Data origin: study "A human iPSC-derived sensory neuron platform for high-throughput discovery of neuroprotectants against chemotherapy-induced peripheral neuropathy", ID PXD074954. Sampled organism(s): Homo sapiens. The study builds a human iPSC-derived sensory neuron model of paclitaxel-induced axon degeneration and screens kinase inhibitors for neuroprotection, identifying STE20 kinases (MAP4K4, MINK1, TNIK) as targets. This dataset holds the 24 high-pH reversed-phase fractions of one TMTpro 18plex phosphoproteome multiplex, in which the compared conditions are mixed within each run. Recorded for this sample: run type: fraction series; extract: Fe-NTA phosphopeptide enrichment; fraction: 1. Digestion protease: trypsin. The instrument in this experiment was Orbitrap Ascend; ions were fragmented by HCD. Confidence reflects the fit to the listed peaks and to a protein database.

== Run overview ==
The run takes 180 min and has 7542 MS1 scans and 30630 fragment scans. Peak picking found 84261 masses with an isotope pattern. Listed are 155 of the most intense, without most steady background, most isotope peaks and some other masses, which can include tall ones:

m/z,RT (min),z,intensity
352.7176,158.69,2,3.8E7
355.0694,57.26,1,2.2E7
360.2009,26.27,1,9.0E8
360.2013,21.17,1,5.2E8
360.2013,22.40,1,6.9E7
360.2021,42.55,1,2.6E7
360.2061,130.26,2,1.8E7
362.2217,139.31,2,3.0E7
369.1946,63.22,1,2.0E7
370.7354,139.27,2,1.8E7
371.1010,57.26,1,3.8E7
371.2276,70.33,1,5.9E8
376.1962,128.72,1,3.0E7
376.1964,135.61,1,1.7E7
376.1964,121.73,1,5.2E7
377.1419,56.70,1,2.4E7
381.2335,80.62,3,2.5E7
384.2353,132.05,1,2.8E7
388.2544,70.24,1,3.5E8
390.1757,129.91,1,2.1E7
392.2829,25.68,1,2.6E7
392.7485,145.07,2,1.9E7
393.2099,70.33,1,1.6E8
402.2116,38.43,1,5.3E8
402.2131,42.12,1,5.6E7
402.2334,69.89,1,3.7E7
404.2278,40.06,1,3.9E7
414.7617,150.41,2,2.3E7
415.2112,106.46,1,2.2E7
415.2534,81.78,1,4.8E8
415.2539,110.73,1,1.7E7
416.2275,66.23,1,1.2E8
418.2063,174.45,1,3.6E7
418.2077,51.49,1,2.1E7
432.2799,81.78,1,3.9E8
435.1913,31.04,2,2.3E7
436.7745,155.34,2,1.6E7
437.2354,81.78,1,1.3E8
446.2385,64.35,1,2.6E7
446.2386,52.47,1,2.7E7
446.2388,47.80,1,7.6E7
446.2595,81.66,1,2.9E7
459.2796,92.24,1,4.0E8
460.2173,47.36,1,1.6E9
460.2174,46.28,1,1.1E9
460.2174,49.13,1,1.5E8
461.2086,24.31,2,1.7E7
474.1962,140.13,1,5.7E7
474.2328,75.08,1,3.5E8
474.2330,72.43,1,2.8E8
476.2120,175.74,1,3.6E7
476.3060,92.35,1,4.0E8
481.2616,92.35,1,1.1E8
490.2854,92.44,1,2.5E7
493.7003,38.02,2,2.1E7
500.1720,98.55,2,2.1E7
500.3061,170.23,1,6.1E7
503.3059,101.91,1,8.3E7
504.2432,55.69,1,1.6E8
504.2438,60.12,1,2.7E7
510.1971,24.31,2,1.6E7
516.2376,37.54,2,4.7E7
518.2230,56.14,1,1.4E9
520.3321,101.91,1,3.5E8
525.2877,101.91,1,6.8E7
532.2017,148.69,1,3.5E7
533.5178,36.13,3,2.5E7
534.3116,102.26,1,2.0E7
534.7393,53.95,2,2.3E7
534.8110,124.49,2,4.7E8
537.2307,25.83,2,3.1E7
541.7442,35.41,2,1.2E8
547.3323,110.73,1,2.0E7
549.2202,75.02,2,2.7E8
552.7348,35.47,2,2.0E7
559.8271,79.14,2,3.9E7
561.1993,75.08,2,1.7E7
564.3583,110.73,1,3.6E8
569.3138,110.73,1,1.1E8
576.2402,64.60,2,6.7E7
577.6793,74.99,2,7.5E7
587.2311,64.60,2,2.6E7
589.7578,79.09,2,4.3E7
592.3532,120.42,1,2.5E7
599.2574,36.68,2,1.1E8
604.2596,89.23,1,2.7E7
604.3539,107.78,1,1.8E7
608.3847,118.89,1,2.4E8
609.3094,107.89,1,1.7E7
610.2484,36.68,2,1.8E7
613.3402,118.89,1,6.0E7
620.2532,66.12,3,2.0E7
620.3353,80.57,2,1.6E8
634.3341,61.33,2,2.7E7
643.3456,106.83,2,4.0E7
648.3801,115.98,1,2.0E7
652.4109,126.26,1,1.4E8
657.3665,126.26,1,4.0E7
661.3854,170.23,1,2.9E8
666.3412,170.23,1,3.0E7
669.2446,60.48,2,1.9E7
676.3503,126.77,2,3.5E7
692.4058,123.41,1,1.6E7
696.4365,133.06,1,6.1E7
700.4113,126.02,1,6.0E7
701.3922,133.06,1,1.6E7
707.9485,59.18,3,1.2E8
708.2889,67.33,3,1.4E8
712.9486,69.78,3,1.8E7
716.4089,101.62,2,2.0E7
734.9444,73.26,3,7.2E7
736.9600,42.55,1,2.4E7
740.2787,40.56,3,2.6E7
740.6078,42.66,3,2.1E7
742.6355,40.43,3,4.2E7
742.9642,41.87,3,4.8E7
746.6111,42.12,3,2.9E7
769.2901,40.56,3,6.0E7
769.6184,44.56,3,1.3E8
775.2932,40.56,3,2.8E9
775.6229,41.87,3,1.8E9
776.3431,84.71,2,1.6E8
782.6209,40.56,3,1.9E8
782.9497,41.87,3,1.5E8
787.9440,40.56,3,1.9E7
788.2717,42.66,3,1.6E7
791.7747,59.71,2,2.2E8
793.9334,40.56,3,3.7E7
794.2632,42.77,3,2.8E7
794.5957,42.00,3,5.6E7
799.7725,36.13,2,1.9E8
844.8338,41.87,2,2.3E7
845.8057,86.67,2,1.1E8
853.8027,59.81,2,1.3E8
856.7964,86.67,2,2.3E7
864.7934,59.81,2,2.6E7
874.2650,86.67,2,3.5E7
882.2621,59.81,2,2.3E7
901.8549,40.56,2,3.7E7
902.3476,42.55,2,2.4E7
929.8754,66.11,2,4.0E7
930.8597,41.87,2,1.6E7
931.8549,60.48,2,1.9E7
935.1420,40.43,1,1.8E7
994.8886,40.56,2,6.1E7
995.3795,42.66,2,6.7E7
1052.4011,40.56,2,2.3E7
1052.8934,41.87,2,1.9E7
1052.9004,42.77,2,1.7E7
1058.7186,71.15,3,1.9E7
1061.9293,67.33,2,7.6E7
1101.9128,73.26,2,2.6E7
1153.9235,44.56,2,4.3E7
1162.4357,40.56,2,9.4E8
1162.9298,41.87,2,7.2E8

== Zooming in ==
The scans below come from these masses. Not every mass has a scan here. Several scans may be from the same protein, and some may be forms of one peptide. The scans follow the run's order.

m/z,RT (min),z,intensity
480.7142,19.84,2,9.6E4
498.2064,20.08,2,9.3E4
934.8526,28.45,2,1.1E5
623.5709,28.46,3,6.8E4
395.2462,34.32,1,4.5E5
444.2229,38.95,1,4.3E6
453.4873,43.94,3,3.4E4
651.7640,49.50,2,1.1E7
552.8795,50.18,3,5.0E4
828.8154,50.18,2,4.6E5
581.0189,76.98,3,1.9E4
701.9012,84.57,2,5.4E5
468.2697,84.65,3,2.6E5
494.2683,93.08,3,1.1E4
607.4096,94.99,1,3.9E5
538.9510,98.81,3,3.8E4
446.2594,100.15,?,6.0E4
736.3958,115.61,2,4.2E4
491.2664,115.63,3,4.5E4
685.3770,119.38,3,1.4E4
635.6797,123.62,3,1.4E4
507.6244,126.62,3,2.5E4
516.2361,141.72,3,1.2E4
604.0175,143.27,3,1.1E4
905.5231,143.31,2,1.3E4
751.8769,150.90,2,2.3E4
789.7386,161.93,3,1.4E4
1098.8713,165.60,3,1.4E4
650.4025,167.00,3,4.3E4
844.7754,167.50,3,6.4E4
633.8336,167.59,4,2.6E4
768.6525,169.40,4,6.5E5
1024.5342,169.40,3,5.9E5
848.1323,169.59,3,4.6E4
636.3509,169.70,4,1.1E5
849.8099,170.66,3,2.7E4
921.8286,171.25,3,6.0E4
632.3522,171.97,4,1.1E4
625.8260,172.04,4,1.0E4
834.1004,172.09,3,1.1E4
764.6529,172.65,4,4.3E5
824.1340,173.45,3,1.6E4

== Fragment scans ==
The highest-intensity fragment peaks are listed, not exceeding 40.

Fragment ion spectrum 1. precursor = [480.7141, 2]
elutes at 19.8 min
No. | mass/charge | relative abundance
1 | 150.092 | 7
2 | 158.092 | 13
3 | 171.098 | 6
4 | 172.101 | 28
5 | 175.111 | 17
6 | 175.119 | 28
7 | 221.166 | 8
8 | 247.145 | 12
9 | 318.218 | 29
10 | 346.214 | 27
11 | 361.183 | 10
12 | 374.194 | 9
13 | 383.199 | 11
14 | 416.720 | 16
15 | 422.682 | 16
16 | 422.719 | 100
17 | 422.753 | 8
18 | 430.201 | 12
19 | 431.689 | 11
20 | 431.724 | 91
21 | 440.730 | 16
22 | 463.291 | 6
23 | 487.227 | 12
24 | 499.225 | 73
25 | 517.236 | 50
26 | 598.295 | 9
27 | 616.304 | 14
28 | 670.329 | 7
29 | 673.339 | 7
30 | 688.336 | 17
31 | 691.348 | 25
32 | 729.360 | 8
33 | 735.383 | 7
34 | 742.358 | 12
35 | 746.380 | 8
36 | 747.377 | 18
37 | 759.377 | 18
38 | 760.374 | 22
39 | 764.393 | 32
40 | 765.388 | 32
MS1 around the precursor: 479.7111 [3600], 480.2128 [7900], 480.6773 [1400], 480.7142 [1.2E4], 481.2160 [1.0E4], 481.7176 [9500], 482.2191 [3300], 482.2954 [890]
Best hit: unknown

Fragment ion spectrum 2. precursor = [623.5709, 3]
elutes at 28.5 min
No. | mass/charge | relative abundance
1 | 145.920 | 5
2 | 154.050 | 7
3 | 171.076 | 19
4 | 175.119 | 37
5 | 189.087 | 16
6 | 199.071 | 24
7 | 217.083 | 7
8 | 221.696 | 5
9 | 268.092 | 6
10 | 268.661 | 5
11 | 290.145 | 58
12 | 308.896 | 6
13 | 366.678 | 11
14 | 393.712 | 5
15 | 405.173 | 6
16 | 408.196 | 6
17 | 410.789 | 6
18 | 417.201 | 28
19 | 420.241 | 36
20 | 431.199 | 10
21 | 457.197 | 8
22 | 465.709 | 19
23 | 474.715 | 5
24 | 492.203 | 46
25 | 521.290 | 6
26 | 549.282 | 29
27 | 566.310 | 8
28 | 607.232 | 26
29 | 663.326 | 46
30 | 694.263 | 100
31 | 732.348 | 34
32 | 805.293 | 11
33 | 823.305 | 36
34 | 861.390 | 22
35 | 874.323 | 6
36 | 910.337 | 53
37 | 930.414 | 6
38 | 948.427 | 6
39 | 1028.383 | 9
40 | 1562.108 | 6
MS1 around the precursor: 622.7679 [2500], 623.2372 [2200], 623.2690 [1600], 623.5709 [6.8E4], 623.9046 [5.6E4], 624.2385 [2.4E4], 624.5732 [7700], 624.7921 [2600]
Best hit: [+304.2071]-DENS[+79.9663]ESESDSDDR, 99%
Source protein: DENN domain-containing protein 2B (DENND2B, P78524)
Fragment matches: y1 175.119 | internal-ES-28 189.087 | internal-ES-18 199.071 | internal-ES 217.083 | y2 290.145 | y3 405.173 | b1 420.241 | y4 492.203 | a2 521.290 | b2 549.282 | y5 607.232 | b3 663.326 | y6 694.263 | b4-98 732.348 | y7-18 805.293 | y7 823.305 | b5-98 861.390 | y8 910.337 | b6-98 948.427 | b6-18 1028.383

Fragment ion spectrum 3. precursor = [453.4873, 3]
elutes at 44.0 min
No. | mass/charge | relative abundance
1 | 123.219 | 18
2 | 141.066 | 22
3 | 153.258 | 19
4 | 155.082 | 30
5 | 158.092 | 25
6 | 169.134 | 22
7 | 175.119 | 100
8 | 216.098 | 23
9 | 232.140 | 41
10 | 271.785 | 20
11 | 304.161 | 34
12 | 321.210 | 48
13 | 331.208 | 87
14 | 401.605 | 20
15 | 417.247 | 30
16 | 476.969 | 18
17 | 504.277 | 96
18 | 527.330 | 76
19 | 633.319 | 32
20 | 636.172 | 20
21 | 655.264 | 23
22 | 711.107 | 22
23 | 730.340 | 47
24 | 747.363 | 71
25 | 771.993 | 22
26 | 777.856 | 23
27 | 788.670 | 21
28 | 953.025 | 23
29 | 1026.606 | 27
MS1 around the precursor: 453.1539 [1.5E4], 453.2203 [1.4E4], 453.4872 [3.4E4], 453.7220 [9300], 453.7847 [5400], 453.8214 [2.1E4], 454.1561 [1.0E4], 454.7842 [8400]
Best hit: no reliable match

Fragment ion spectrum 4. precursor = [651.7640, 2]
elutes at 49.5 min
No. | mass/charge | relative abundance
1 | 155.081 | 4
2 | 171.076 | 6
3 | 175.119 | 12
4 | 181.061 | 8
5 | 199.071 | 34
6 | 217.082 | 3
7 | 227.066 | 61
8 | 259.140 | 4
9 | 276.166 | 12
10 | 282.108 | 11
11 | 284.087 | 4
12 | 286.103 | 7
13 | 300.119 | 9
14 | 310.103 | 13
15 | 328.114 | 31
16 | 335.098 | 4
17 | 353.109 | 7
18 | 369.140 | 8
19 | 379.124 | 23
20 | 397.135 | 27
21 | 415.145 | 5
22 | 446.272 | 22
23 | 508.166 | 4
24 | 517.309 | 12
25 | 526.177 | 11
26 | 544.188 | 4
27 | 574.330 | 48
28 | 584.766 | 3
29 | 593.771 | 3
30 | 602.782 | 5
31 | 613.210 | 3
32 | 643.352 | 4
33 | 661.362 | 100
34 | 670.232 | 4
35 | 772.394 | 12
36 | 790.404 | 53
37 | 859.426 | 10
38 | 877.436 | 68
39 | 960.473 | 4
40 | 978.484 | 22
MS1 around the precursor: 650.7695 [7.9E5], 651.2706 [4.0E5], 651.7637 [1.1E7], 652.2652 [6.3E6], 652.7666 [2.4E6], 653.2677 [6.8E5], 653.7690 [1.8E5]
Best hit: [+42.0106]-S[+79.9663]DTSESGAGLTR, 98%
Source protein: Melanoma-associated antigen D2 (MAGED2, Q9UNF1)
Fragment matches: y1 175.119 | internal-DT-18 199.071 | internal-DT 217.082 | b2-98 227.066 | y2-17 259.140 | y2 276.166 | b3-98 328.114 | b4-98 415.145 | y4 446.272 | y5 517.309 | b5-98 544.188 | y6 574.330 | y7-18 643.352 | y7 661.362 | y8-18 772.394 | y8 790.404 | y9-18 859.426 | y9 877.436 | y10-18 960.473 | y10 978.484

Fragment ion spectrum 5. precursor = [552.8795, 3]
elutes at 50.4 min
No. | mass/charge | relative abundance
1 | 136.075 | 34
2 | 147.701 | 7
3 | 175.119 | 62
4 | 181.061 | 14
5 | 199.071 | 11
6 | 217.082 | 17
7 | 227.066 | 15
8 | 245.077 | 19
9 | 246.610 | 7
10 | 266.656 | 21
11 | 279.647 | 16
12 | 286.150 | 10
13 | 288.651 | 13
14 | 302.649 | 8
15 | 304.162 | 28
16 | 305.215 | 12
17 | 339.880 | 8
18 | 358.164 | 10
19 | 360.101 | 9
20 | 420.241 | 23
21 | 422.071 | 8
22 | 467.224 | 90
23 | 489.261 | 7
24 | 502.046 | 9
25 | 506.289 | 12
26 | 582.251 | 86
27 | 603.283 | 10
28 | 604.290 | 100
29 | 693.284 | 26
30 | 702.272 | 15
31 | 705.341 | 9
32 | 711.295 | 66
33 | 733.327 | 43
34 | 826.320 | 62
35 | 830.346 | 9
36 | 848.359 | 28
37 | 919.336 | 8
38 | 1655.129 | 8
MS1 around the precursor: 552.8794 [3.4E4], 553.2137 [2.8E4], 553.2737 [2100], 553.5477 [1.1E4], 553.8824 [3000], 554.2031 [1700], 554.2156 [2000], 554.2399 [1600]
Best hit: [+304.2071]-DS[+79.9663]DEDEDYER, 99%
Source protein: Splicing factor 45 (RBM17, Q96I25)
Fragment matches: immonium Y 136.075 | y1 175.119 | internal-DE-28 217.082 | internal-DE-18 227.066 | internal-DE 245.077 | y2-18 286.150 | y2 304.162 | whole tag 305.215 | internal-DED 360.101 | b1 420.241 | y3 467.224 | b2-98 489.261 | y4 582.251 | b3-98 604.290 | y5-18 693.284 | b3 702.272 | y5 711.295 | b4-98 733.327 | y6 826.320 | b5-98 848.359

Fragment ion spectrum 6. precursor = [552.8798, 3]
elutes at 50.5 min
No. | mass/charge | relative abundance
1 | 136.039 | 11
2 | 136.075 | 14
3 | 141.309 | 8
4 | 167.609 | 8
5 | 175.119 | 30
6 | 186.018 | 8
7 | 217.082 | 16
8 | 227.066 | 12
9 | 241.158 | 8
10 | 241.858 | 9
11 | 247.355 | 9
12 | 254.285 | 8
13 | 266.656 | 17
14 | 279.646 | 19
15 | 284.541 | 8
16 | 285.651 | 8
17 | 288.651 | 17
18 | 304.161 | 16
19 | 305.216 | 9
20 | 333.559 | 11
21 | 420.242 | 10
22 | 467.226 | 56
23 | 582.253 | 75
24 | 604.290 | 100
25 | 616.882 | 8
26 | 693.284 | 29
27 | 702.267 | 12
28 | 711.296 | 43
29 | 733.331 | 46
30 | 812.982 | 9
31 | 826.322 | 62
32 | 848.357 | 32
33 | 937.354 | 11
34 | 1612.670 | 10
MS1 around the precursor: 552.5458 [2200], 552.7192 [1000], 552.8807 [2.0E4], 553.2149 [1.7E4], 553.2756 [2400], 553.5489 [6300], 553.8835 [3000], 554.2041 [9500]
The same precursor as scan 5 and at about the same time. Shared peaks include that scan's b1, b3, y1, y2, y3, y4, y5 and y6.
Best hit: [+304.2071]-DS[+79.9663]DEDEDYER, 99%
Source protein: Splicing factor 45 (RBM17, Q96I25)
Fragment matches: immonium Y 136.075 | y1 175.119 | y2 304.161 | whole tag 305.216 | b1 420.242 | y3 467.226 | y4 582.253 | b3-98 604.290 | y5-18 693.284 | b3 702.267 | y5 711.296 | b4-98 733.331 | y6 826.322 | b5-98 848.357 | y7-18 937.354

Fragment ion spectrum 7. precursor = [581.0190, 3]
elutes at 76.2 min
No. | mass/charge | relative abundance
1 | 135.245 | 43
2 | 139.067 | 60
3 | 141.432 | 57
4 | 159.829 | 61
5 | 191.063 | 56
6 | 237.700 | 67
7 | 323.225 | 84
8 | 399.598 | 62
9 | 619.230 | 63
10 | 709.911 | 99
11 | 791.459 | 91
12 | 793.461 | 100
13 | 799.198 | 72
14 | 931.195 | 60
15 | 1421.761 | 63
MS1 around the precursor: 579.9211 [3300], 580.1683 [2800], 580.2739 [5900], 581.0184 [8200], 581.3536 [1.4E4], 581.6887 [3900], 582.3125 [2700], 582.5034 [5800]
Best hit: no reliable match

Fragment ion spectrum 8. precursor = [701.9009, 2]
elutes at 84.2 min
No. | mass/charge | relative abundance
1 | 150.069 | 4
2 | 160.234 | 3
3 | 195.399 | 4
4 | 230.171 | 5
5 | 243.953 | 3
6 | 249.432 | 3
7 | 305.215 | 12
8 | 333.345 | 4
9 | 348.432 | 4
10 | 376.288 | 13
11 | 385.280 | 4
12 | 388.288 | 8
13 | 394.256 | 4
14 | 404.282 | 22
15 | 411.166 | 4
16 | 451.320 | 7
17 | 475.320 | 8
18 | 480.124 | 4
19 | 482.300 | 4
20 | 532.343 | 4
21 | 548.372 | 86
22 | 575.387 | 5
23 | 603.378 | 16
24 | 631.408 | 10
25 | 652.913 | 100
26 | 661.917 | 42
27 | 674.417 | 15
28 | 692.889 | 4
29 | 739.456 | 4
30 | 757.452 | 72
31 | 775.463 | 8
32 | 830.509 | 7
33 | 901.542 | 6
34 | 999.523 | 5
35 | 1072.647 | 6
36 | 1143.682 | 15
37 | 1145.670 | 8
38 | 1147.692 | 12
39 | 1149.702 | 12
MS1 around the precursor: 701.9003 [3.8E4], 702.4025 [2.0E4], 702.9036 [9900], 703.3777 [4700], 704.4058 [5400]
Best hit: [+304.2071]-VAGAAT[+79.9663]PK[+304.2071], 99%
Source protein: Histone H1.3 (H1-3, P16402)
Fragment matches: whole tag 305.215 | a1 376.288 | b1 404.282 | y1 451.320 | b2 475.320 | b3 532.343 | y2 548.372 | a4 575.387 | b4 603.378 | y3-98 631.408 | precursor-98(2+) 652.913 | b5 674.417 | b6-98 757.452 | y6-98 830.509 | y7-98 901.542 | y7 999.523

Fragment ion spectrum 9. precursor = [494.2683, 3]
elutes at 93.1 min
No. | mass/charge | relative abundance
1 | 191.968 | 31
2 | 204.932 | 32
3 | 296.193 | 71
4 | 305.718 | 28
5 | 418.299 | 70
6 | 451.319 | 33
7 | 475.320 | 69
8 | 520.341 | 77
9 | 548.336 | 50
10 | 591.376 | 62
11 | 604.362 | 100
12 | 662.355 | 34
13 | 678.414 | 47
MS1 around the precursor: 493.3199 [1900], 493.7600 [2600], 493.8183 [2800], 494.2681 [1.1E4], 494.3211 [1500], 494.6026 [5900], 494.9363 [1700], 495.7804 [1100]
Best hit: [+304.2071]-LGETSAS[+79.9663]K[+304.2071], 95%
Source protein: Oxytocin receptor (OXTR, P30559)
Fragment matches: y3-98(2+) 296.193 | b1 418.299 | y1 451.319 | b2 475.320 | y2-98 520.341 | y3-98 591.376 | b3 604.362 | y4-98 678.414

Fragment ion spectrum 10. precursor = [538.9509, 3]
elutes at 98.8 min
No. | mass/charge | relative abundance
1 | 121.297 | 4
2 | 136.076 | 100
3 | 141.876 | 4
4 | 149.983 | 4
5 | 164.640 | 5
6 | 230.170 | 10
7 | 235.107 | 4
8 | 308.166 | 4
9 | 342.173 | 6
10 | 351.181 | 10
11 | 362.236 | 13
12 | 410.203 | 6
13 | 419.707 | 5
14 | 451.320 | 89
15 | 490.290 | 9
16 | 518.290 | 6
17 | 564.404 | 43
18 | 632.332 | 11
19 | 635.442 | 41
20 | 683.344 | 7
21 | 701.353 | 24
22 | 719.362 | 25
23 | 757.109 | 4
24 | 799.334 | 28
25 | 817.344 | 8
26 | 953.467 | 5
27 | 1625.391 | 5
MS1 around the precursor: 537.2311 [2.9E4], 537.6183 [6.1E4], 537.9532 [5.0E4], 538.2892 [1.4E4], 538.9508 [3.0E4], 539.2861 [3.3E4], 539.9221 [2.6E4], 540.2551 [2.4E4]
Best hit: [+304.2071]-GSS[+79.9663]NSYAIK[+304.2071], 50% / [+304.2071]-GS[+79.9663]SNSYAIK[+304.2071], 45%
Source protein: Small ribosomal subunit protein uS7 (RPS5, P46782)
Fragment matches (first sequence): immonium Y 136.076 | internal-YA 235.107 | b1 362.236 | y1 451.320 | b3-98 518.290 | y2 564.404 | b4-98 632.332 | y3 635.442 | b5-98 719.362 | b5-18 799.334 | b5 817.344 | b7-98 953.467

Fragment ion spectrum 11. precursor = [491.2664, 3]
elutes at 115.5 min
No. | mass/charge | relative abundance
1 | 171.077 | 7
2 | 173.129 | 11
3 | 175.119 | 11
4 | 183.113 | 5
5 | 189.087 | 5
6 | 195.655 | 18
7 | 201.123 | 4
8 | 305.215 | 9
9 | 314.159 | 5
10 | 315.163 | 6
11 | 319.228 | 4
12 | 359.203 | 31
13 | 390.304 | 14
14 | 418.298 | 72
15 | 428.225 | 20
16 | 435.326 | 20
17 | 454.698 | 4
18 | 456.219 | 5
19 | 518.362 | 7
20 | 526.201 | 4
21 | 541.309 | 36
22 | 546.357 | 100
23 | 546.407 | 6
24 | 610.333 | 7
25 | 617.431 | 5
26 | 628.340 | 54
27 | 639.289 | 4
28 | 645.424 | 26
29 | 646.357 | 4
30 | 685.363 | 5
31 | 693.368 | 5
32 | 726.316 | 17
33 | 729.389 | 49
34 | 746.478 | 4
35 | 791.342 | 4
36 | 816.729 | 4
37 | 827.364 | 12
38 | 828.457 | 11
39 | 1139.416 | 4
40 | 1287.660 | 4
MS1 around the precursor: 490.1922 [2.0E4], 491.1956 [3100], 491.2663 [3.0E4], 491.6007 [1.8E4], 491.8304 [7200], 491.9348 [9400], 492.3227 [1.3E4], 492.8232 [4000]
Best hit: [+304.2071]-IQVTSLS[+79.9663]PSR, 98%
Source protein: Centlein (CNTLN, Q9NXG0)
Fragment matches: internal-TS-18 171.077 | internal-VT-28 173.129 | y1 175.119 | internal-VT-18 183.113 | internal-TS 189.087 | internal-VT 201.123 | whole tag 305.215 | y3 359.203 | a1 390.304 | b1 418.298 | y4-98 428.225 | a2 518.362 | y4 526.201 | y5-98 541.309 | b2 546.357 | a3 617.431 | y6-98 628.340 | y5 639.289 | b3 645.424 | y6 726.316 | y7-98 729.389 | b4 746.478 | y7 827.364 | y8-98 828.457

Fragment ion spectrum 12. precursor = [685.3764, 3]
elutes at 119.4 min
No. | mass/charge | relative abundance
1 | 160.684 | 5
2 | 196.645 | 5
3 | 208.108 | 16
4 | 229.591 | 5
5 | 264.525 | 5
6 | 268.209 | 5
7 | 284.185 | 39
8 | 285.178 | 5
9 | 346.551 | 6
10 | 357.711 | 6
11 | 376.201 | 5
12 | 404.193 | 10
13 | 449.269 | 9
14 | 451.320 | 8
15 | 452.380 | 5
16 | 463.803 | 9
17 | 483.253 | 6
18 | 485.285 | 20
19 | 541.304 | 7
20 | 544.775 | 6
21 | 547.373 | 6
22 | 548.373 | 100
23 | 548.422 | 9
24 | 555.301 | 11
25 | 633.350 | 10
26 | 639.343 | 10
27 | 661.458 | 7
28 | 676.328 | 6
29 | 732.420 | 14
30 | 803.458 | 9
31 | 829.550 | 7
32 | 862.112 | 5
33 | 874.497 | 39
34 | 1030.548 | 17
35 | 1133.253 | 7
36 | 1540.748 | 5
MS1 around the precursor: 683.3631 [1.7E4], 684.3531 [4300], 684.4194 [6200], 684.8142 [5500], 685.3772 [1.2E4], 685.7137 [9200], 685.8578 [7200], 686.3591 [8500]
Best hit: [+304.2071]-GSPSVAASS[+79.9663]PPAIPK[+304.2071], 85% / [+304.2071]-GSPSVAAS[+79.9663]SPPAIPK[+304.2071], 15%
Source protein: Zinc finger protein 592 (ZNF592, Q92610)
Fragment matches (first sequence): b2 449.269 | y1 451.320 | y6(2+) 463.803 | y2 548.373 | b4 633.350 | y3 661.458 | b5 732.420 | b6 803.458 | y5 829.550 | b7 874.497 | b9-98 1030.548

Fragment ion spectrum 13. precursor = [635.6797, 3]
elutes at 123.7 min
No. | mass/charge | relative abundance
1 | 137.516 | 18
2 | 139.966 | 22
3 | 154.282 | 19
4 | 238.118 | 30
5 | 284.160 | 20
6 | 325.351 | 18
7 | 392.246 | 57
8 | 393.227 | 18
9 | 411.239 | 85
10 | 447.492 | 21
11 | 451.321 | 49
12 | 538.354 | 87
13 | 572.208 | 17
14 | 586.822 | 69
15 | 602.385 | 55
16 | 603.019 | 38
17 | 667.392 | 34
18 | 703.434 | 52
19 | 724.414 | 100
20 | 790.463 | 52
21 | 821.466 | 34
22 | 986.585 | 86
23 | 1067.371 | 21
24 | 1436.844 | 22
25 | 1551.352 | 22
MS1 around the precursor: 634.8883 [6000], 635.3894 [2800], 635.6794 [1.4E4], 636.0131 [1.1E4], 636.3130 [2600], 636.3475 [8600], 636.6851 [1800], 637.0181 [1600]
Best hit: [+304.2071]-SPITSLT[+79.9663]PGESK[+304.2071], 95%
Source protein: Synaptotagmin-11 (SYT11, Q9BT88)
Fragment matches: b1 392.246 | y5(2+) 411.239 | y1 451.321 | y2 538.354 | b3 602.385 | precursor-98(3+) 603.019 | y3 667.392 | b4 703.434 | y4 724.414 | b5 790.463 | y5 821.466 | b7-98 986.585

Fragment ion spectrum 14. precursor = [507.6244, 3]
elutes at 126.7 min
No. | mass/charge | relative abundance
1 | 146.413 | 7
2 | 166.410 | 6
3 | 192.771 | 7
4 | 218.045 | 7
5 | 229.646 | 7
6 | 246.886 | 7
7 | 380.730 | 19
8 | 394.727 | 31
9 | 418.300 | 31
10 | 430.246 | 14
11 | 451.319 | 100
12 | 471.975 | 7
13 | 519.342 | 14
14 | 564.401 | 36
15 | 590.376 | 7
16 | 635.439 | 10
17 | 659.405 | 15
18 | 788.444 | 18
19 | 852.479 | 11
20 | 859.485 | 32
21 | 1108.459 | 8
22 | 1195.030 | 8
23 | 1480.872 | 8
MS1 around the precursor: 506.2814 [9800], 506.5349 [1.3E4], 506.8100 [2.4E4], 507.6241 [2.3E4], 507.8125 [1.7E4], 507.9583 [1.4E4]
Best hit: [+304.2071]-ITAS[+79.9663]EALK[+304.2071], 99%
Source protein: Calcium/calmodulin-dependent protein kinase type II subunit delta (CAMK2D, Q13557)
Fragment matches: b1 418.300 | y1 451.319 | b2 519.342 | y2 564.401 | b3 590.376 | y3 635.439 | b4-98 659.405 | b5-98 788.444 | b6-98 859.485

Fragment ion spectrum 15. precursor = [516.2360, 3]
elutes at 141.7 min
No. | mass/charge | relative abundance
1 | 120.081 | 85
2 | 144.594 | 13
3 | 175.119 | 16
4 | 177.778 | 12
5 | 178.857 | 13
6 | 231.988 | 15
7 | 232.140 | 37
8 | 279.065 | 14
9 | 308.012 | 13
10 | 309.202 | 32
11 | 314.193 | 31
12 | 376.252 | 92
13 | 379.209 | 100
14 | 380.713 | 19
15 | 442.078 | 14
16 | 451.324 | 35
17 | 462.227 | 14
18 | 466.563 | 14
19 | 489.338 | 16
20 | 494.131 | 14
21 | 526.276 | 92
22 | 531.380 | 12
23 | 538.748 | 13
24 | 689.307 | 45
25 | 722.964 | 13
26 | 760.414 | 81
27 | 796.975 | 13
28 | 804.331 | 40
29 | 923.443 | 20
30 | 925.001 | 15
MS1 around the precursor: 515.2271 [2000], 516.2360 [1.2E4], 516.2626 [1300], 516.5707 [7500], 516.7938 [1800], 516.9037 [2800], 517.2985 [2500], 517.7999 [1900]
Best hit: [+304.2071]-AISS[+79.9663]DM[+15.9949]YFGR, 55% / [+304.2071]-AIS[+79.9663]SDM[+15.9949]YFGR, 40%
Source protein: ADP-ribosylation factor GTPase-activating protein 3 (ARFGAP3, Q9NP61)
Fragment matches (first sequence): immonium F 120.081 | y1 175.119 | y2 232.140 | b1 376.252 | y3 379.209 | b2 489.338 | y5 689.307 | b5-98 760.414 | y6 804.331

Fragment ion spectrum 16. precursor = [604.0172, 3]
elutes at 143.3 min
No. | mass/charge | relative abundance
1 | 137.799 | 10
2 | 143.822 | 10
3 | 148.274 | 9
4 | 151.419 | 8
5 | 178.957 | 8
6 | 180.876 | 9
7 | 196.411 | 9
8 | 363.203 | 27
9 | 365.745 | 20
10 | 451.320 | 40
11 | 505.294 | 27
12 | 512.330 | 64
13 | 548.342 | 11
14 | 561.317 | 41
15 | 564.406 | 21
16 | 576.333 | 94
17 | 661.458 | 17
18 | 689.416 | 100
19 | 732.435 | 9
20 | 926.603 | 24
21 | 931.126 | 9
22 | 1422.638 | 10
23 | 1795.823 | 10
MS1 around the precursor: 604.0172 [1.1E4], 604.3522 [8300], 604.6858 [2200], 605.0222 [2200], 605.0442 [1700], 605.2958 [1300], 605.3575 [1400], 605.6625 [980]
Best hit: [+304.2071]-EAALPPVS[+79.9663]PLK[+304.2071], 99%
Source protein: Eukaryotic translation initiation factor 4 gamma 1 (EIF4G1, Q04637)
Fragment matches: y4-98(2+) 365.745 | y1 451.320 | b2 505.294 | y7-98(2+) 512.330 | a3 548.342 | y7(2+) 561.317 | y2 564.406 | b3 576.333 | y3 661.458 | b4 689.416 | y6-98 926.603

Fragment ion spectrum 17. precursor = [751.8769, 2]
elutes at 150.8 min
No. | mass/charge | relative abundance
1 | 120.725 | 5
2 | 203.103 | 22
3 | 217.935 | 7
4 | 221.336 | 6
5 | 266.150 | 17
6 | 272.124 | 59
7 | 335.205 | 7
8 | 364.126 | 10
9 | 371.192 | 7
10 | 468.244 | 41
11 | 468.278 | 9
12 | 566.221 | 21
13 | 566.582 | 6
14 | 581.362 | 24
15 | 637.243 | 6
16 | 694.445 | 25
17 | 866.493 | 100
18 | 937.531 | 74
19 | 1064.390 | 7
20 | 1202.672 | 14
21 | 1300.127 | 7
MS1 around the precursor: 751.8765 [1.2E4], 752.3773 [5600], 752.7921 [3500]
Best hit: [+304.2071]-YLLGDAPVS[+79.9663]PS, 99%
Source protein: Telomeric repeat-binding factor 2-interacting protein 1 (TERF2IP, Q9NYB0)
Fragment matches: y2 203.103 | y3-98 272.124 | internal-PVS[+79.9663] 364.126 | y4-98 371.192 | y5-98 468.244 | b1 468.278 | y5 566.221 | b2 581.362 | b3 694.445 | b5 866.493 | b6 937.531 | b9-98 1202.672

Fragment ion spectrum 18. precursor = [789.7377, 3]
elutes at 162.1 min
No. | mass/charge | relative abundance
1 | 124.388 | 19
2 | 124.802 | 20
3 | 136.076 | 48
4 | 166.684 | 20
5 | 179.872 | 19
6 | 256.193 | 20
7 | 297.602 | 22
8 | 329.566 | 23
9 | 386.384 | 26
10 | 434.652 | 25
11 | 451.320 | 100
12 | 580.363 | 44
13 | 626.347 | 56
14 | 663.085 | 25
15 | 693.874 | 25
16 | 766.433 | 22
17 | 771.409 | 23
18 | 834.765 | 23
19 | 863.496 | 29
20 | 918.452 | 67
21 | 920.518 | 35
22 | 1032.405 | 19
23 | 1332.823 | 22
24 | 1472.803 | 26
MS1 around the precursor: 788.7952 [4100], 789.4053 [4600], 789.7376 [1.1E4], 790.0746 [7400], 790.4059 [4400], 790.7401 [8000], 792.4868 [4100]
Best hit: [+304.2071]-ASYYEISVDDGPWEK[+304.2071], 99%
Source protein: NAD kinase 2, mitochondrial (NADK2, Q4G0N4)
Fragment matches: immonium Y 136.076 | y1 451.320 | y2 580.363 | b3 626.347 | y4 863.496 | b5 918.452 | y5 920.518

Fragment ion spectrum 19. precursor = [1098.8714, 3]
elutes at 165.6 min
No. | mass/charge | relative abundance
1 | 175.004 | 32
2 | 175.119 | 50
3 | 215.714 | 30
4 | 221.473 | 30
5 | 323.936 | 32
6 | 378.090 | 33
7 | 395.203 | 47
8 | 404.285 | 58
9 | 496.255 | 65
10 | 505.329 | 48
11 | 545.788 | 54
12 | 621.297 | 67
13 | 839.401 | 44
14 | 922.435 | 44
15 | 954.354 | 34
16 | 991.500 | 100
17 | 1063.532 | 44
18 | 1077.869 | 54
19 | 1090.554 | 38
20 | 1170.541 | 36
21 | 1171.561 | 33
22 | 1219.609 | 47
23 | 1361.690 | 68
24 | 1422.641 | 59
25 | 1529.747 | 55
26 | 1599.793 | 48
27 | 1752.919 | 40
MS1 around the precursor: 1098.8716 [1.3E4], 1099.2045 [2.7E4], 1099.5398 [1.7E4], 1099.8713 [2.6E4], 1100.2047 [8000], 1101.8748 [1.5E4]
Best hit: [+304.2071]-VTAGNDEVEAAAQAAGIHDAIM[+15.9949]AFPEGYR, 90%
Source protein: ATP-binding cassette sub-family B member 6 (ABCB6, Q9NP58)
Fragment matches: y1 175.119 | y3 395.203 | b1 404.285 | b2 505.329 | y5 621.297 | y7 839.401 | y8-64 922.435 | b7 991.500 | b8 1090.554 | b9 1219.609 | b11 1361.690 | y12 1422.641 | y15-64 1599.793

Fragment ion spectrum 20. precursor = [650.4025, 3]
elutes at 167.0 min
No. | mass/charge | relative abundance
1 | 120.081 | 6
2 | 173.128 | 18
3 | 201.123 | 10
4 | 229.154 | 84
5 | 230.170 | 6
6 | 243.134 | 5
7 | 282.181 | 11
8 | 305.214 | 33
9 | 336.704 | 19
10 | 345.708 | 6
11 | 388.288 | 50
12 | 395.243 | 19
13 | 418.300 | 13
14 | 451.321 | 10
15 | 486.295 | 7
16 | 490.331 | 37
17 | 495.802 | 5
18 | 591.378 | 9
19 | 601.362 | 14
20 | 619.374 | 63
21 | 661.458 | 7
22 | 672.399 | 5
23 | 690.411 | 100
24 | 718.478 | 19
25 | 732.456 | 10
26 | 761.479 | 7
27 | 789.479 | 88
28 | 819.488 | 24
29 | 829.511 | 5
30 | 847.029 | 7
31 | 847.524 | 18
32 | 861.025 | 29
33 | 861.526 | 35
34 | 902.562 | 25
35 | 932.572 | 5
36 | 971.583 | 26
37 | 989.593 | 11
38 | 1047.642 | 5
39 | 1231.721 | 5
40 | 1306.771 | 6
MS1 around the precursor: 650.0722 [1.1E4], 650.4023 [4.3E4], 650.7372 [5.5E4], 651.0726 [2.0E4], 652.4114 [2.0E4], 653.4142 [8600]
Best hit: [+304.2071]-LGGSAVISLEGK[+304.2071]PL, 99%
Source protein: Cofilin-1 (CFL1, P23528)
Fragment matches: internal-IS-28 173.128 | internal-IS 201.123 | y2 229.154 | internal-LE 243.134 | whole tag 305.214 | b1 418.300 | internal-GK[+304.2071] 490.331 | a4 591.378 | b4-18 601.362 | b4 619.374 | y3 661.458 | b5-18 672.399 | b5 690.411 | y4 718.478 | internal-LEGK[+304.2071] 732.456 | a6 761.479 | b6 789.479 | y5-18 829.511 | y5 847.524 | b12(2+) 861.025 | b12(2+) 13C 861.526 | b7 902.562 | b8-18 971.583 | b8 989.593 | y7 1047.642 | b10 1231.721

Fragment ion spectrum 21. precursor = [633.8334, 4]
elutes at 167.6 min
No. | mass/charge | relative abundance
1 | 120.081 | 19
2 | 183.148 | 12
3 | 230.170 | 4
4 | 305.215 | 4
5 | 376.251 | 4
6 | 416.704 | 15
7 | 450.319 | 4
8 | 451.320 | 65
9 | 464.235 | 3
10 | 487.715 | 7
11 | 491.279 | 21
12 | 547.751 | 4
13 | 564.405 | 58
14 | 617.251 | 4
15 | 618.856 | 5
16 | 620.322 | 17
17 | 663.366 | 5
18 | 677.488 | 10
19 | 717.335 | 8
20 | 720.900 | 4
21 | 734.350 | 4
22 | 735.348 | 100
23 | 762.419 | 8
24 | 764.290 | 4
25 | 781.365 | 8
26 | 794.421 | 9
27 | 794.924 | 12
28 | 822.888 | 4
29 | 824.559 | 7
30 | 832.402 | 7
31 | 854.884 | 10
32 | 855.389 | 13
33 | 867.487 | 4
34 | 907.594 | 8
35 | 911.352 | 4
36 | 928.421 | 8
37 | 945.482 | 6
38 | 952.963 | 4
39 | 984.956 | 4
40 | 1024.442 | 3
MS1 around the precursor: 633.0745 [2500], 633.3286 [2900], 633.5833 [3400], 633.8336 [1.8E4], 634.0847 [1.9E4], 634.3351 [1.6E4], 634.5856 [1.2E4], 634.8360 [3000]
Best hit: [+304.2071]-ADEDPIM[+15.9949]GFHQM[+15.9949]FLLK[+304.2071], 99%
Source protein: Nuclear transport factor 2 (NUTF2, P61970)
Fragment matches: immonium F 120.081 | whole tag 305.215 | b1 376.251 | y1 451.320 | b2 491.279 | y2 564.405 | y7(2+) 618.856 | b3 620.322 | y3 677.488 | b10(2+) 717.335 | y9(2+) 720.900 | b4 735.348 | y10-64(2+) 762.419 | b11(2+) 781.365 | y10(2+) 794.421 | y10(2+) 13C 794.924 | y4 824.559 | b5 832.402 | b12(2+) 854.884 | b12(2+) 13C 855.389 | y5-64 907.594 | b13(2+) 928.421 | b6 945.482 | b14(2+) 984.956

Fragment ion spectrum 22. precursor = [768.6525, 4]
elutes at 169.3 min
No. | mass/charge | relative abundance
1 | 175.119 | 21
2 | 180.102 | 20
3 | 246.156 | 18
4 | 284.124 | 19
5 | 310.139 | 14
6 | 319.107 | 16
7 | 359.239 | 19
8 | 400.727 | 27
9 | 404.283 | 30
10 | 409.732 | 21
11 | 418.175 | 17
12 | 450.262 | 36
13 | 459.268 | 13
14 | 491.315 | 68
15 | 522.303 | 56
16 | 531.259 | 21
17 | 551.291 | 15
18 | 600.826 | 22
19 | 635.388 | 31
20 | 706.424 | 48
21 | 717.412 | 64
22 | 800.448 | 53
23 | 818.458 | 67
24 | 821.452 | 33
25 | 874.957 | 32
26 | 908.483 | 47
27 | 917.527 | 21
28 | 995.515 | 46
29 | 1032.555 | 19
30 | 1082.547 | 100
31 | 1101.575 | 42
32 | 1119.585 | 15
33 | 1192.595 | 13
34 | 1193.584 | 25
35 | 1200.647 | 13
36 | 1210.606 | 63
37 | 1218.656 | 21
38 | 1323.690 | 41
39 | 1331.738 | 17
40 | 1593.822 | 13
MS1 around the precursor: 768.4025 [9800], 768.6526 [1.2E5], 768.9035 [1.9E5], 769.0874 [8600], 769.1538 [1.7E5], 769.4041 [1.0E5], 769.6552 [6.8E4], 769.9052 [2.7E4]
Best hit: [+304.2071]-VSPETVDSVIM[+15.9949]GNVLQSSSDAIYLAR, 99%
Source protein: 3-ketoacyl-CoA thiolase, mitochondrial (ACAA2, P42765)
Fragment matches: y1 175.119 | y2 246.156 | internal-M[+15.9949]GN 319.107 | y3 359.239 | b1 404.283 | internal-M[+15.9949]GNV 418.175 | b2 491.315 | y4 522.303 | y5 635.388 | y6 706.424 | b4 717.412 | b5-18 800.448 | b5 818.458 | y7 821.452 | y8 908.483 | b6 917.527 | y9 995.515 | b7 1032.555 | y10 1082.547 | b8-18 1101.575 | b8 1119.585 | y11-18 1192.595 | y11-17 1193.584 | b9-18 1200.647 | y11 1210.606 | b9 1218.656 | y12 1323.690 | b10 1331.738 | y15 1593.822

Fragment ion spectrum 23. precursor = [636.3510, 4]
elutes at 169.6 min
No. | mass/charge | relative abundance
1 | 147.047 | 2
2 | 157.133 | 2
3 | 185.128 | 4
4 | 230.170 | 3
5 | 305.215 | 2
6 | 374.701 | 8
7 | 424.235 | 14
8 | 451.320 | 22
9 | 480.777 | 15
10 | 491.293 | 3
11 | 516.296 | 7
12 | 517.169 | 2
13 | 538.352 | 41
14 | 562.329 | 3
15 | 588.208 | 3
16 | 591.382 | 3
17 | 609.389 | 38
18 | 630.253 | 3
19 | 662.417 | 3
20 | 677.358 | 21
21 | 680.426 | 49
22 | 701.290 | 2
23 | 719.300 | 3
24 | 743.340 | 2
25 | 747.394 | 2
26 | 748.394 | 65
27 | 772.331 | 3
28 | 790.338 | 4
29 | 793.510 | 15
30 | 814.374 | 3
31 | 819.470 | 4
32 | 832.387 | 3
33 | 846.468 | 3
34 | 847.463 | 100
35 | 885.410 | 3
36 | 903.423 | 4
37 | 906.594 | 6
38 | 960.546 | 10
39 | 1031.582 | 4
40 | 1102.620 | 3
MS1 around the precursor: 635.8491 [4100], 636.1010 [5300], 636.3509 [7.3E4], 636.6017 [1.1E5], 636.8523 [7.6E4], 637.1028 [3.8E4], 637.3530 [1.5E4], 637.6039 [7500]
Best hit: [+304.2071]-WADAVIAAGGDGTM[+15.9949]LLAASK[+304.2071], 99%
Source protein: NAD kinase 2, mitochondrial (NADK2, Q4G0N4)
Fragment matches: internal-IA-28 157.133 | internal-IA 185.128 | whole tag 305.215 | y1 451.320 | b1 491.293 | y2 538.352 | b2 562.329 | y3-18 591.382 | y3 609.389 | y4-18 662.417 | b3 677.358 | y4 680.426 | y13-18(2+) 747.394 | b4 748.394 | y5 793.510 | a5 819.470 | b5 847.463 | y6 906.594 | b6 960.546 | b7 1031.582 | b8 1102.620

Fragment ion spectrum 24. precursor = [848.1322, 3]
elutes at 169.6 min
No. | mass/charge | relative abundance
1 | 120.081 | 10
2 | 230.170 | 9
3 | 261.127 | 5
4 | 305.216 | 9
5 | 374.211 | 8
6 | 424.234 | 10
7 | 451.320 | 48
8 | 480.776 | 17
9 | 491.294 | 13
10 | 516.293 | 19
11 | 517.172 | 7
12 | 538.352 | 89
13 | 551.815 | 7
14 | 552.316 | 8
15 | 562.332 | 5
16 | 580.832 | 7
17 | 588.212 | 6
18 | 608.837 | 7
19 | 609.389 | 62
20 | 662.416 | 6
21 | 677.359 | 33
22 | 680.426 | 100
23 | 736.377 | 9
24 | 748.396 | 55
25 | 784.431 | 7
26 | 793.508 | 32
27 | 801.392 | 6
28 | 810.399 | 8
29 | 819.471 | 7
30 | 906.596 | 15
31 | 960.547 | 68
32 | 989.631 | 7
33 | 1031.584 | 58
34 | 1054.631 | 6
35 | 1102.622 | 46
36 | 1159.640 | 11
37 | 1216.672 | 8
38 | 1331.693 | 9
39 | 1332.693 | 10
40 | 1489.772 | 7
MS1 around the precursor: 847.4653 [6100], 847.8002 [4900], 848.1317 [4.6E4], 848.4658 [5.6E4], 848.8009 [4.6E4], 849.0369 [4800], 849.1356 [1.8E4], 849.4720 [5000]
The same neutral mass as scan 23, at another charge and at about the same time. Recurring here: scan 23's b7, b8, y1, y2, y3, y4, y5 and y6.
Best hit: [+304.2071]-WADAVIAAGGDGTM[+15.9949]LLAASK[+304.2071], 99%
Source protein: NAD kinase 2, mitochondrial (NADK2, Q4G0N4)
Fragment matches: internal-M[+15.9949]L 261.127 | whole tag 305.216 | internal-M[+15.9949]LL 374.211 | y1 451.320 | b1 491.294 | y2 538.352 | b2 562.332 | y3 609.389 | y4-18 662.416 | b3 677.359 | y4 680.426 | b4 748.396 | y5 793.508 | y6 906.596 | b6 960.547 | y7-64 989.631 | b7 1031.584 | b8 1102.622 | b9 1159.640 | b10 1216.672 | b11 1331.693 | b11 13C 1332.693 | b13 1489.772

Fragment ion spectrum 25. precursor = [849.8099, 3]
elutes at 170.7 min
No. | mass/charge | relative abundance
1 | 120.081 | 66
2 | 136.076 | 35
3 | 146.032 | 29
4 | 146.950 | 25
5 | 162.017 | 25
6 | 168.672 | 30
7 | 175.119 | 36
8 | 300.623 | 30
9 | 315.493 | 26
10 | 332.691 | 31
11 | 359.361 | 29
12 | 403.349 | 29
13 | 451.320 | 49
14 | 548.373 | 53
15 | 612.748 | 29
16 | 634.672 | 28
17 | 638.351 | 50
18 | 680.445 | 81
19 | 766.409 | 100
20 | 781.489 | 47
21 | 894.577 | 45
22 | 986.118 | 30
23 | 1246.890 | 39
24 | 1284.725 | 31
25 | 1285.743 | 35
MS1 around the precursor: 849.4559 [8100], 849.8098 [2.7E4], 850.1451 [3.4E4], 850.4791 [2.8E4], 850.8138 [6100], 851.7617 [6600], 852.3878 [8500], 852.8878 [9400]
Best hit: [+304.2071]-M[+15.9949]SVQPTVSLGGFEITPPVVLR, 90%
Source protein: Nucleophosmin (NPM1, P06748)
Fragment matches: immonium F 120.081 | y1 175.119 | b3 638.351 | y6 680.445 | b4 766.409 | y7 781.489 | y8 894.577 | y12 1284.725

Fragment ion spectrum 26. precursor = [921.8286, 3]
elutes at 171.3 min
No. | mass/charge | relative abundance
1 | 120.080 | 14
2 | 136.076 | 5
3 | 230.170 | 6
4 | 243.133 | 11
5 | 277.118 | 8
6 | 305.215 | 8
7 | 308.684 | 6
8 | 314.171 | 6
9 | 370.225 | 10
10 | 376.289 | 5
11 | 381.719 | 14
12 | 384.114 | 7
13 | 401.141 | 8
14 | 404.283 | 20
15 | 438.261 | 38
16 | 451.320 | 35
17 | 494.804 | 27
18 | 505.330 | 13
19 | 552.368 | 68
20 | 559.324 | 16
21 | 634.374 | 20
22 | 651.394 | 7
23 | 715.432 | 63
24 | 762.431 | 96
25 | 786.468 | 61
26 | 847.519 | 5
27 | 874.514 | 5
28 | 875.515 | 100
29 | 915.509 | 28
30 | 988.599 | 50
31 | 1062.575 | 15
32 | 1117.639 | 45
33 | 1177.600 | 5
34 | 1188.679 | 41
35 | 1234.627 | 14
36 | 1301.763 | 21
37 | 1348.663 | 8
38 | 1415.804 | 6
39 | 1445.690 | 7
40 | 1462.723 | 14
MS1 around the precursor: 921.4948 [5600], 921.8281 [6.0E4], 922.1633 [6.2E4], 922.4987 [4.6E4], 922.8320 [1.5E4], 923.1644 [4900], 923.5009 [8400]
Best hit: [+304.2071]-VTEQLIEAINNGDFEAYTK[+304.2071], 99%
Source protein: Calcium/calmodulin-dependent protein kinase type II subunit delta (CAMK2D, Q13557)
Fragment matches: immonium F 120.080 | immonium Y 136.076 | internal-IE 243.133 | internal-FE 277.118 | whole tag 305.215 | internal-IEA 314.171 | a1 376.289 | internal-NNGD 401.141 | b1 404.283 | y1 451.320 | b2 505.330 | y2 552.368 | b3 634.374 | y3 715.432 | b4 762.431 | y4 786.468 | a5 847.519 | b5 875.515 | y5 915.509 | b6 988.599 | y6 1062.575 | b7 1117.639 | y7 1177.600 | b8 1188.679 | y8 1234.627 | b9 1301.763 | y9 1348.663 | b10 1415.804 | y10-17 1445.690 | y10 1462.723

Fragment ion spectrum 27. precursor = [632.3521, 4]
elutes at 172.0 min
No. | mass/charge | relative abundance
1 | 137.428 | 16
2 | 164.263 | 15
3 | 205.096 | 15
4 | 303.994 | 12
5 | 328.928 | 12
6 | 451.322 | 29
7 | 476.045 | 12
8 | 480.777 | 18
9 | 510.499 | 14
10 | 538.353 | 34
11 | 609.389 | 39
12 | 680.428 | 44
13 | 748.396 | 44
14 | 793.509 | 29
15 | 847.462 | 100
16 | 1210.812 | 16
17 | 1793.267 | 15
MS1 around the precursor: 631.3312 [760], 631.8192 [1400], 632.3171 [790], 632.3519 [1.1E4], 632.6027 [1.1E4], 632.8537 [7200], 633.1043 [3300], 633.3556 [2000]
Compared with scan 24, this peptide measures about 16.00 Da lighter. Recurring here: scan 24's b4, y1, y2, y3, y4 and y5.
Best hit: [+304.2071]-WADAVIAAGGDGTMLLAASK[+304.2071], 90%
Source protein: NAD kinase 2, mitochondrial (NADK2, Q4G0N4)
Fragment matches: y1 451.322 | y2 538.353 | y3 609.389 | y4 680.428 | b4 748.396 | y5 793.509 | b5 847.462

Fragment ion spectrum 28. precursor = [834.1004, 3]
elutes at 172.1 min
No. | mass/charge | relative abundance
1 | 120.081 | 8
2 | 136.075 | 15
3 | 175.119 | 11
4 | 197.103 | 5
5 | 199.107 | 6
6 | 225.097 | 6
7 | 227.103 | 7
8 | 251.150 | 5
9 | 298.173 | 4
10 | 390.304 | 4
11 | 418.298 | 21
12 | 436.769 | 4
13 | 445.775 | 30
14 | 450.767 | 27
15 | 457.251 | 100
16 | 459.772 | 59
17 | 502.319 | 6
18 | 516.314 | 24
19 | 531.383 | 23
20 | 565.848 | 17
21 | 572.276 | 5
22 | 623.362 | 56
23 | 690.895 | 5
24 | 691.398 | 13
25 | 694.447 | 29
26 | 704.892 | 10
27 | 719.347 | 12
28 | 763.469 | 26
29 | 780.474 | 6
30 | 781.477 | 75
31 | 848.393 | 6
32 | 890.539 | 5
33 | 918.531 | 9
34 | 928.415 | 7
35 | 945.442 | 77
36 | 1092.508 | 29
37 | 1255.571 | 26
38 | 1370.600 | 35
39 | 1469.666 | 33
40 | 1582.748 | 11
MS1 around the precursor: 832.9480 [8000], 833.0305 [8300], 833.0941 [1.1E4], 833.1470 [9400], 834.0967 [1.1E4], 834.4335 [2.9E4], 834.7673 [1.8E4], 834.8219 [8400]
Best hit: [+304.2071]-ILYSHLVDYFPEFDGPQR, 99%
Source protein: Guanine nucleotide-binding protein subunit alpha-11 (GNA11, P29992)
Fragment matches: immonium F 120.081 | immonium Y 136.075 | y1 175.119 | internal-SH-28 197.103 | internal-PE-28 199.107 | internal-SH 225.097 | internal-PE 227.103 | internal-HL 251.150 | a1 390.304 | b1 418.298 | b5-18(2+) 450.767 | y4 457.251 | b5(2+) 459.772 | b6(2+) 516.314 | b2 531.383 | b7(2+) 565.848 | y5 572.276 | b8(2+) 623.362 | b3 694.447 | b9(2+) 704.892 | y6 719.347 | b4-18 763.469 | b4 781.477 | y7 848.393 | a5 890.539 | b5 918.531 | y8-17 928.415 | y8 945.442 | y9 1092.508 | y10 1255.571 | y11 1370.600 | y12 1469.666 | y13 1582.748

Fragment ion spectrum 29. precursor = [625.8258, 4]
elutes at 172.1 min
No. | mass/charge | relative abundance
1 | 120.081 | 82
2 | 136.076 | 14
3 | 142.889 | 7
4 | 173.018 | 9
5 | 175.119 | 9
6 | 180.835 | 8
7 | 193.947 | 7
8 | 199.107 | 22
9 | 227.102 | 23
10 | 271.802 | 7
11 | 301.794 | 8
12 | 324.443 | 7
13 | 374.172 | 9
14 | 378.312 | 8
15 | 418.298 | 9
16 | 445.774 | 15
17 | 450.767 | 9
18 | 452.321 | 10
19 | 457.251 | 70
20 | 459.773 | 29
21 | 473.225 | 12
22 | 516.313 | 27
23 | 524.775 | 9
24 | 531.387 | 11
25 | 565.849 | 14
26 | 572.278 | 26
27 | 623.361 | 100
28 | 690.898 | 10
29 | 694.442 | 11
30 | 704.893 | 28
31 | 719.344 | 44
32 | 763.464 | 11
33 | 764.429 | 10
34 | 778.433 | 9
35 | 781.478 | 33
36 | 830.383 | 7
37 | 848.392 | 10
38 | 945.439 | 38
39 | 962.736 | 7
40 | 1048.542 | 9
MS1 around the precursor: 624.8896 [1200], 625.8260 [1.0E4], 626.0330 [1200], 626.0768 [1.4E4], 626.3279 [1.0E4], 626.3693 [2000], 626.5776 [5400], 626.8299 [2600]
The same neutral mass as scan 28, at another charge and at about the same time. Shared peaks include scan 28's b8(2+), b9(2+), y1, y4, y5, y6, y7 and y8.
Best hit: [+304.2071]-ILYSHLVDYFPEFDGPQR, 99%
Source protein: Guanine nucleotide-binding protein subunit alpha-11 (GNA11, P29992)
Fragment matches: immonium F 120.081 | immonium Y 136.076 | y1 175.119 | internal-PE-28 199.107 | internal-PE 227.102 | internal-FPE 374.172 | b1 418.298 | b5-18(2+) 450.767 | y4 457.251 | b5(2+) 459.773 | y8(2+) 473.225 | b6(2+) 516.313 | b2 531.387 | b7(2+) 565.849 | y5 572.278 | b8(2+) 623.361 | b3 694.442 | b9(2+) 704.893 | y6 719.344 | b4-18 763.464 | b10(2+) 778.433 | b4 781.478 | y7-18 830.383 | y7 848.392 | y8 945.439

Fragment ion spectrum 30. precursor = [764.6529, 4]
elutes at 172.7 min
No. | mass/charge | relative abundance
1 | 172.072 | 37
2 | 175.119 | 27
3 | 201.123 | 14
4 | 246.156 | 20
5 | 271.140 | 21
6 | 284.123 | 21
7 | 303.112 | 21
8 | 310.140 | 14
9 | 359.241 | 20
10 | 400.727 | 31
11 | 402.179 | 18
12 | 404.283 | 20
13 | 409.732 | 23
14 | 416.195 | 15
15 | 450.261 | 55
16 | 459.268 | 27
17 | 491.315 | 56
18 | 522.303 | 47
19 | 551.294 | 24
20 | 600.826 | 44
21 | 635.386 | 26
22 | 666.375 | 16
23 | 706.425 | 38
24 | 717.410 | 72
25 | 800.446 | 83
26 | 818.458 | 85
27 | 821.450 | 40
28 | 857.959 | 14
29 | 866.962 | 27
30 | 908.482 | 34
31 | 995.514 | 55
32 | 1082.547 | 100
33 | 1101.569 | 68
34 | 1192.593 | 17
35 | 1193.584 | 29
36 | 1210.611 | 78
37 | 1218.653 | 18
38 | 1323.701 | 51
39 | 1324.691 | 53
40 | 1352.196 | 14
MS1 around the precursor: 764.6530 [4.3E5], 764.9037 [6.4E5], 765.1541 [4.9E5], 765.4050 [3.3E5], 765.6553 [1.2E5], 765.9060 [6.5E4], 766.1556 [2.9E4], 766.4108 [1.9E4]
Relative to scan 22, this peptide measures about 16.00 Da lighter. The peaks in common include scan 22's y5, y6, y7, y8, y9, y10, y11 and y12.
Best hit: [+304.2071]-VSPETVDSVIMGNVLQSSSDAIYLAR, 99%
Source protein: 3-ketoacyl-CoA thiolase, mitochondrial (ACAA2, P42765)
Fragment matches: internal-GN 172.072 | y1 175.119 | internal-TV 201.123 | y2 246.156 | internal-GNV 271.140 | internal-MGN 303.112 | y3 359.241 | internal-MGNV 402.179 | b1 404.283 | internal-IMGN 416.195 | b2 491.315 | y4 522.303 | y5 635.386 | y6 706.425 | b4 717.410 | b5-18 800.446 | b5 818.458 | y7 821.450 | y8 908.482 | y9 995.514 | y10 1082.547 | b8-18 1101.569 | y11-18 1192.593 | y11-17 1193.584 | y11 1210.611 | b9 1218.653 | y12 1323.701

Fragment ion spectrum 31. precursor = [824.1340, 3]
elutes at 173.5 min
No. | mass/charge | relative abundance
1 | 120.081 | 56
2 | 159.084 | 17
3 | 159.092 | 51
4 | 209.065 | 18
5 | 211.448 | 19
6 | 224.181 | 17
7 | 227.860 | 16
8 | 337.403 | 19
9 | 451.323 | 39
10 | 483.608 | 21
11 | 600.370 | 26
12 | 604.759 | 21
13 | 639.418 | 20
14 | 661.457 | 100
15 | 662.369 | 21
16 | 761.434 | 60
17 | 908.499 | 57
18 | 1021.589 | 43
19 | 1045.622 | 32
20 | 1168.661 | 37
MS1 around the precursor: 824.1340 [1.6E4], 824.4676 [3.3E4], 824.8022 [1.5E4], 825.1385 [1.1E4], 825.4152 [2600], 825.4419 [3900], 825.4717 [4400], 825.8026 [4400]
Best hit: [+304.2071]-EDLVFIFWAPESAPLK[+304.2071], 99%
Source protein: Cofilin-1 (CFL1, P23528) (or a close relative)
Fragment matches: immonium F 120.081 | immonium W 159.092 | y1 451.323 | y3 661.457 | b3 662.369 | b4 761.434 | b5 908.499 | b6 1021.589 | y7 1045.622 | b7 1168.661

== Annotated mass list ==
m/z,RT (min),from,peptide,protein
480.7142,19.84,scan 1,unassigned,-
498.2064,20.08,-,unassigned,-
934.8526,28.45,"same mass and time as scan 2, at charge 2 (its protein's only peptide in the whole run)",[+304.2071]-DENS[+79.9663]ESESDSDDR,DENND2B (rests on one peptide)
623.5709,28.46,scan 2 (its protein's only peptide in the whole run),[+304.2071]-DENS[+79.9663]ESESDSDDR,DENND2B (rests on one peptide)
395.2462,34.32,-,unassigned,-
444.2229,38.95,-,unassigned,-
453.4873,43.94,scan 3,unassigned,-
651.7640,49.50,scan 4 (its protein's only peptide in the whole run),[+42.0106]-S[+79.9663]DTSESGAGLTR,MAGED2 (rests on one peptide)
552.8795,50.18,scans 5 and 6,[+304.2071]-DS[+79.9663]DEDEDYER,RBM17
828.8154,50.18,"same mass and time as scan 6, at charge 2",[+304.2071]-DS[+79.9663]DEDEDYER,RBM17
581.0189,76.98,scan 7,unassigned,-
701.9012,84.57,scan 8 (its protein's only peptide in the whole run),[+304.2071]-VAGAAT[+79.9663]PK[+304.2071],H1-3 (rests on one peptide)
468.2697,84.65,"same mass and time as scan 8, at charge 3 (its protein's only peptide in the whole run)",[+304.2071]-VAGAAT[+79.9663]PK[+304.2071],H1-3 (rests on one peptide)
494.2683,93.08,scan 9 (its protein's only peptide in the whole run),[+304.2071]-LGETSAS[+79.9663]K[+304.2071],OXTR (rests on one peptide)
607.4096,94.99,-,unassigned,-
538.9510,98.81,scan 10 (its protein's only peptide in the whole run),[+304.2071]-GSS[+79.9663]NSYAIK[+304.2071] (site uncertain),RPS5 (rests on one peptide)
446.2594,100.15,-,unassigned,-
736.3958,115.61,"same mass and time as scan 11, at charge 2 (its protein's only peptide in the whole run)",[+304.2071]-IQVTSLS[+79.9663]PSR,CNTLN (rests on one peptide)
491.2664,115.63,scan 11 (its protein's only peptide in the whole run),[+304.2071]-IQVTSLS[+79.9663]PSR,CNTLN (rests on one peptide)
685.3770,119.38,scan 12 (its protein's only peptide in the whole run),[+304.2071]-GSPSVAASS[+79.9663]PPAIPK[+304.2071] (site uncertain),ZNF592 (rests on one peptide)
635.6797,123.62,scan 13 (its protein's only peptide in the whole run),[+304.2071]-SPITSLT[+79.9663]PGESK[+304.2071],SYT11 (rests on one peptide)
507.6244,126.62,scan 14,[+304.2071]-ITAS[+79.9663]EALK[+304.2071],CAMK2D
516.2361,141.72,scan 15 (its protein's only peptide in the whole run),[+304.2071]-AISS[+79.9663]DM[+15.9949]YFGR (site uncertain),ARFGAP3 (rests on one peptide)
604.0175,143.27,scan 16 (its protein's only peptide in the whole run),[+304.2071]-EAALPPVS[+79.9663]PLK[+304.2071],EIF4G1 (rests on one peptide)
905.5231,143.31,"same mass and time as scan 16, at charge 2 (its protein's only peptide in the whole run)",[+304.2071]-EAALPPVS[+79.9663]PLK[+304.2071],EIF4G1 (rests on one peptide)
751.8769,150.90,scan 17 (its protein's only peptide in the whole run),[+304.2071]-YLLGDAPVS[+79.9663]PS,TERF2IP (rests on one peptide)
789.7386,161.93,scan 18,[+304.2071]-ASYYEISVDDGPWEK[+304.2071],NADK2
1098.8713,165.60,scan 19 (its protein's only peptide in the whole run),[+304.2071]-VTAGNDEVEAAAQAAGIHDAIM[+15.9949]AFPEGYR,ABCB6 (rests on one peptide)
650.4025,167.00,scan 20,[+304.2071]-LGGSAVISLEGK[+304.2071]PL,CFL1
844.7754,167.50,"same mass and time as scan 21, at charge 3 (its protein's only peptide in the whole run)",[+304.2071]-ADEDPIM[+15.9949]GFHQM[+15.9949]FLLK[+304.2071],NUTF2 (rests on one peptide)
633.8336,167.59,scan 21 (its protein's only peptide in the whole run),[+304.2071]-ADEDPIM[+15.9949]GFHQM[+15.9949]FLLK[+304.2071],NUTF2 (rests on one peptide)
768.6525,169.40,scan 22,[+304.2071]-VSPETVDSVIM[+15.9949]GNVLQSSSDAIYLAR,ACAA2
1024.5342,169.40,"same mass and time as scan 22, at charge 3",[+304.2071]-VSPETVDSVIM[+15.9949]GNVLQSSSDAIYLAR,ACAA2
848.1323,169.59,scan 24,[+304.2071]-WADAVIAAGGDGTM[+15.9949]LLAASK[+304.2071],NADK2
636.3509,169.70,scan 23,[+304.2071]-WADAVIAAGGDGTM[+15.9949]LLAASK[+304.2071],NADK2
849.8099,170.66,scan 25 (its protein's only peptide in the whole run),[+304.2071]-M[+15.9949]SVQPTVSLGGFEITPPVVLR,NPM1 (rests on one peptide)
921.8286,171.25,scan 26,[+304.2071]-VTEQLIEAINNGDFEAYTK[+304.2071],CAMK2D
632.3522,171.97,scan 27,[+304.2071]-WADAVIAAGGDGTMLLAASK[+304.2071],NADK2
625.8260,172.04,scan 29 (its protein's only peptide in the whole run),[+304.2071]-ILYSHLVDYFPEFDGPQR,GNA11 (rests on one peptide)
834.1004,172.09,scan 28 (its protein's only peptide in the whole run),[+304.2071]-ILYSHLVDYFPEFDGPQR,GNA11 (rests on one peptide)
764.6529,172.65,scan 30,[+304.2071]-VSPETVDSVIMGNVLQSSSDAIYLAR,ACAA2
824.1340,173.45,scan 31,[+304.2071]-EDLVFIFWAPESAPLK[+304.2071],CFL1 (or a close relative)

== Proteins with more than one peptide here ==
- Scans 14 and 26: 2 peptides of Calcium/calmodulin-dependent protein kinase type II subunit delta (CAMK2D, Q13557). These scans cover residues 261-268 and 353-371 of its 499 residues.
- Scans 18, 23, 24 and 27: 2 peptides of NAD kinase 2, mitochondrial (NADK2, Q4G0N4). These scans cover residues 151-170 and 288-302 of its 442 residues.
- Scans 20 and 31: 2 peptides of Cofilin-1 (CFL1, P23528). These scans cover residues 97-112 and 153-166 of its 166 residues. 1 of the peptides could also come from a close relative.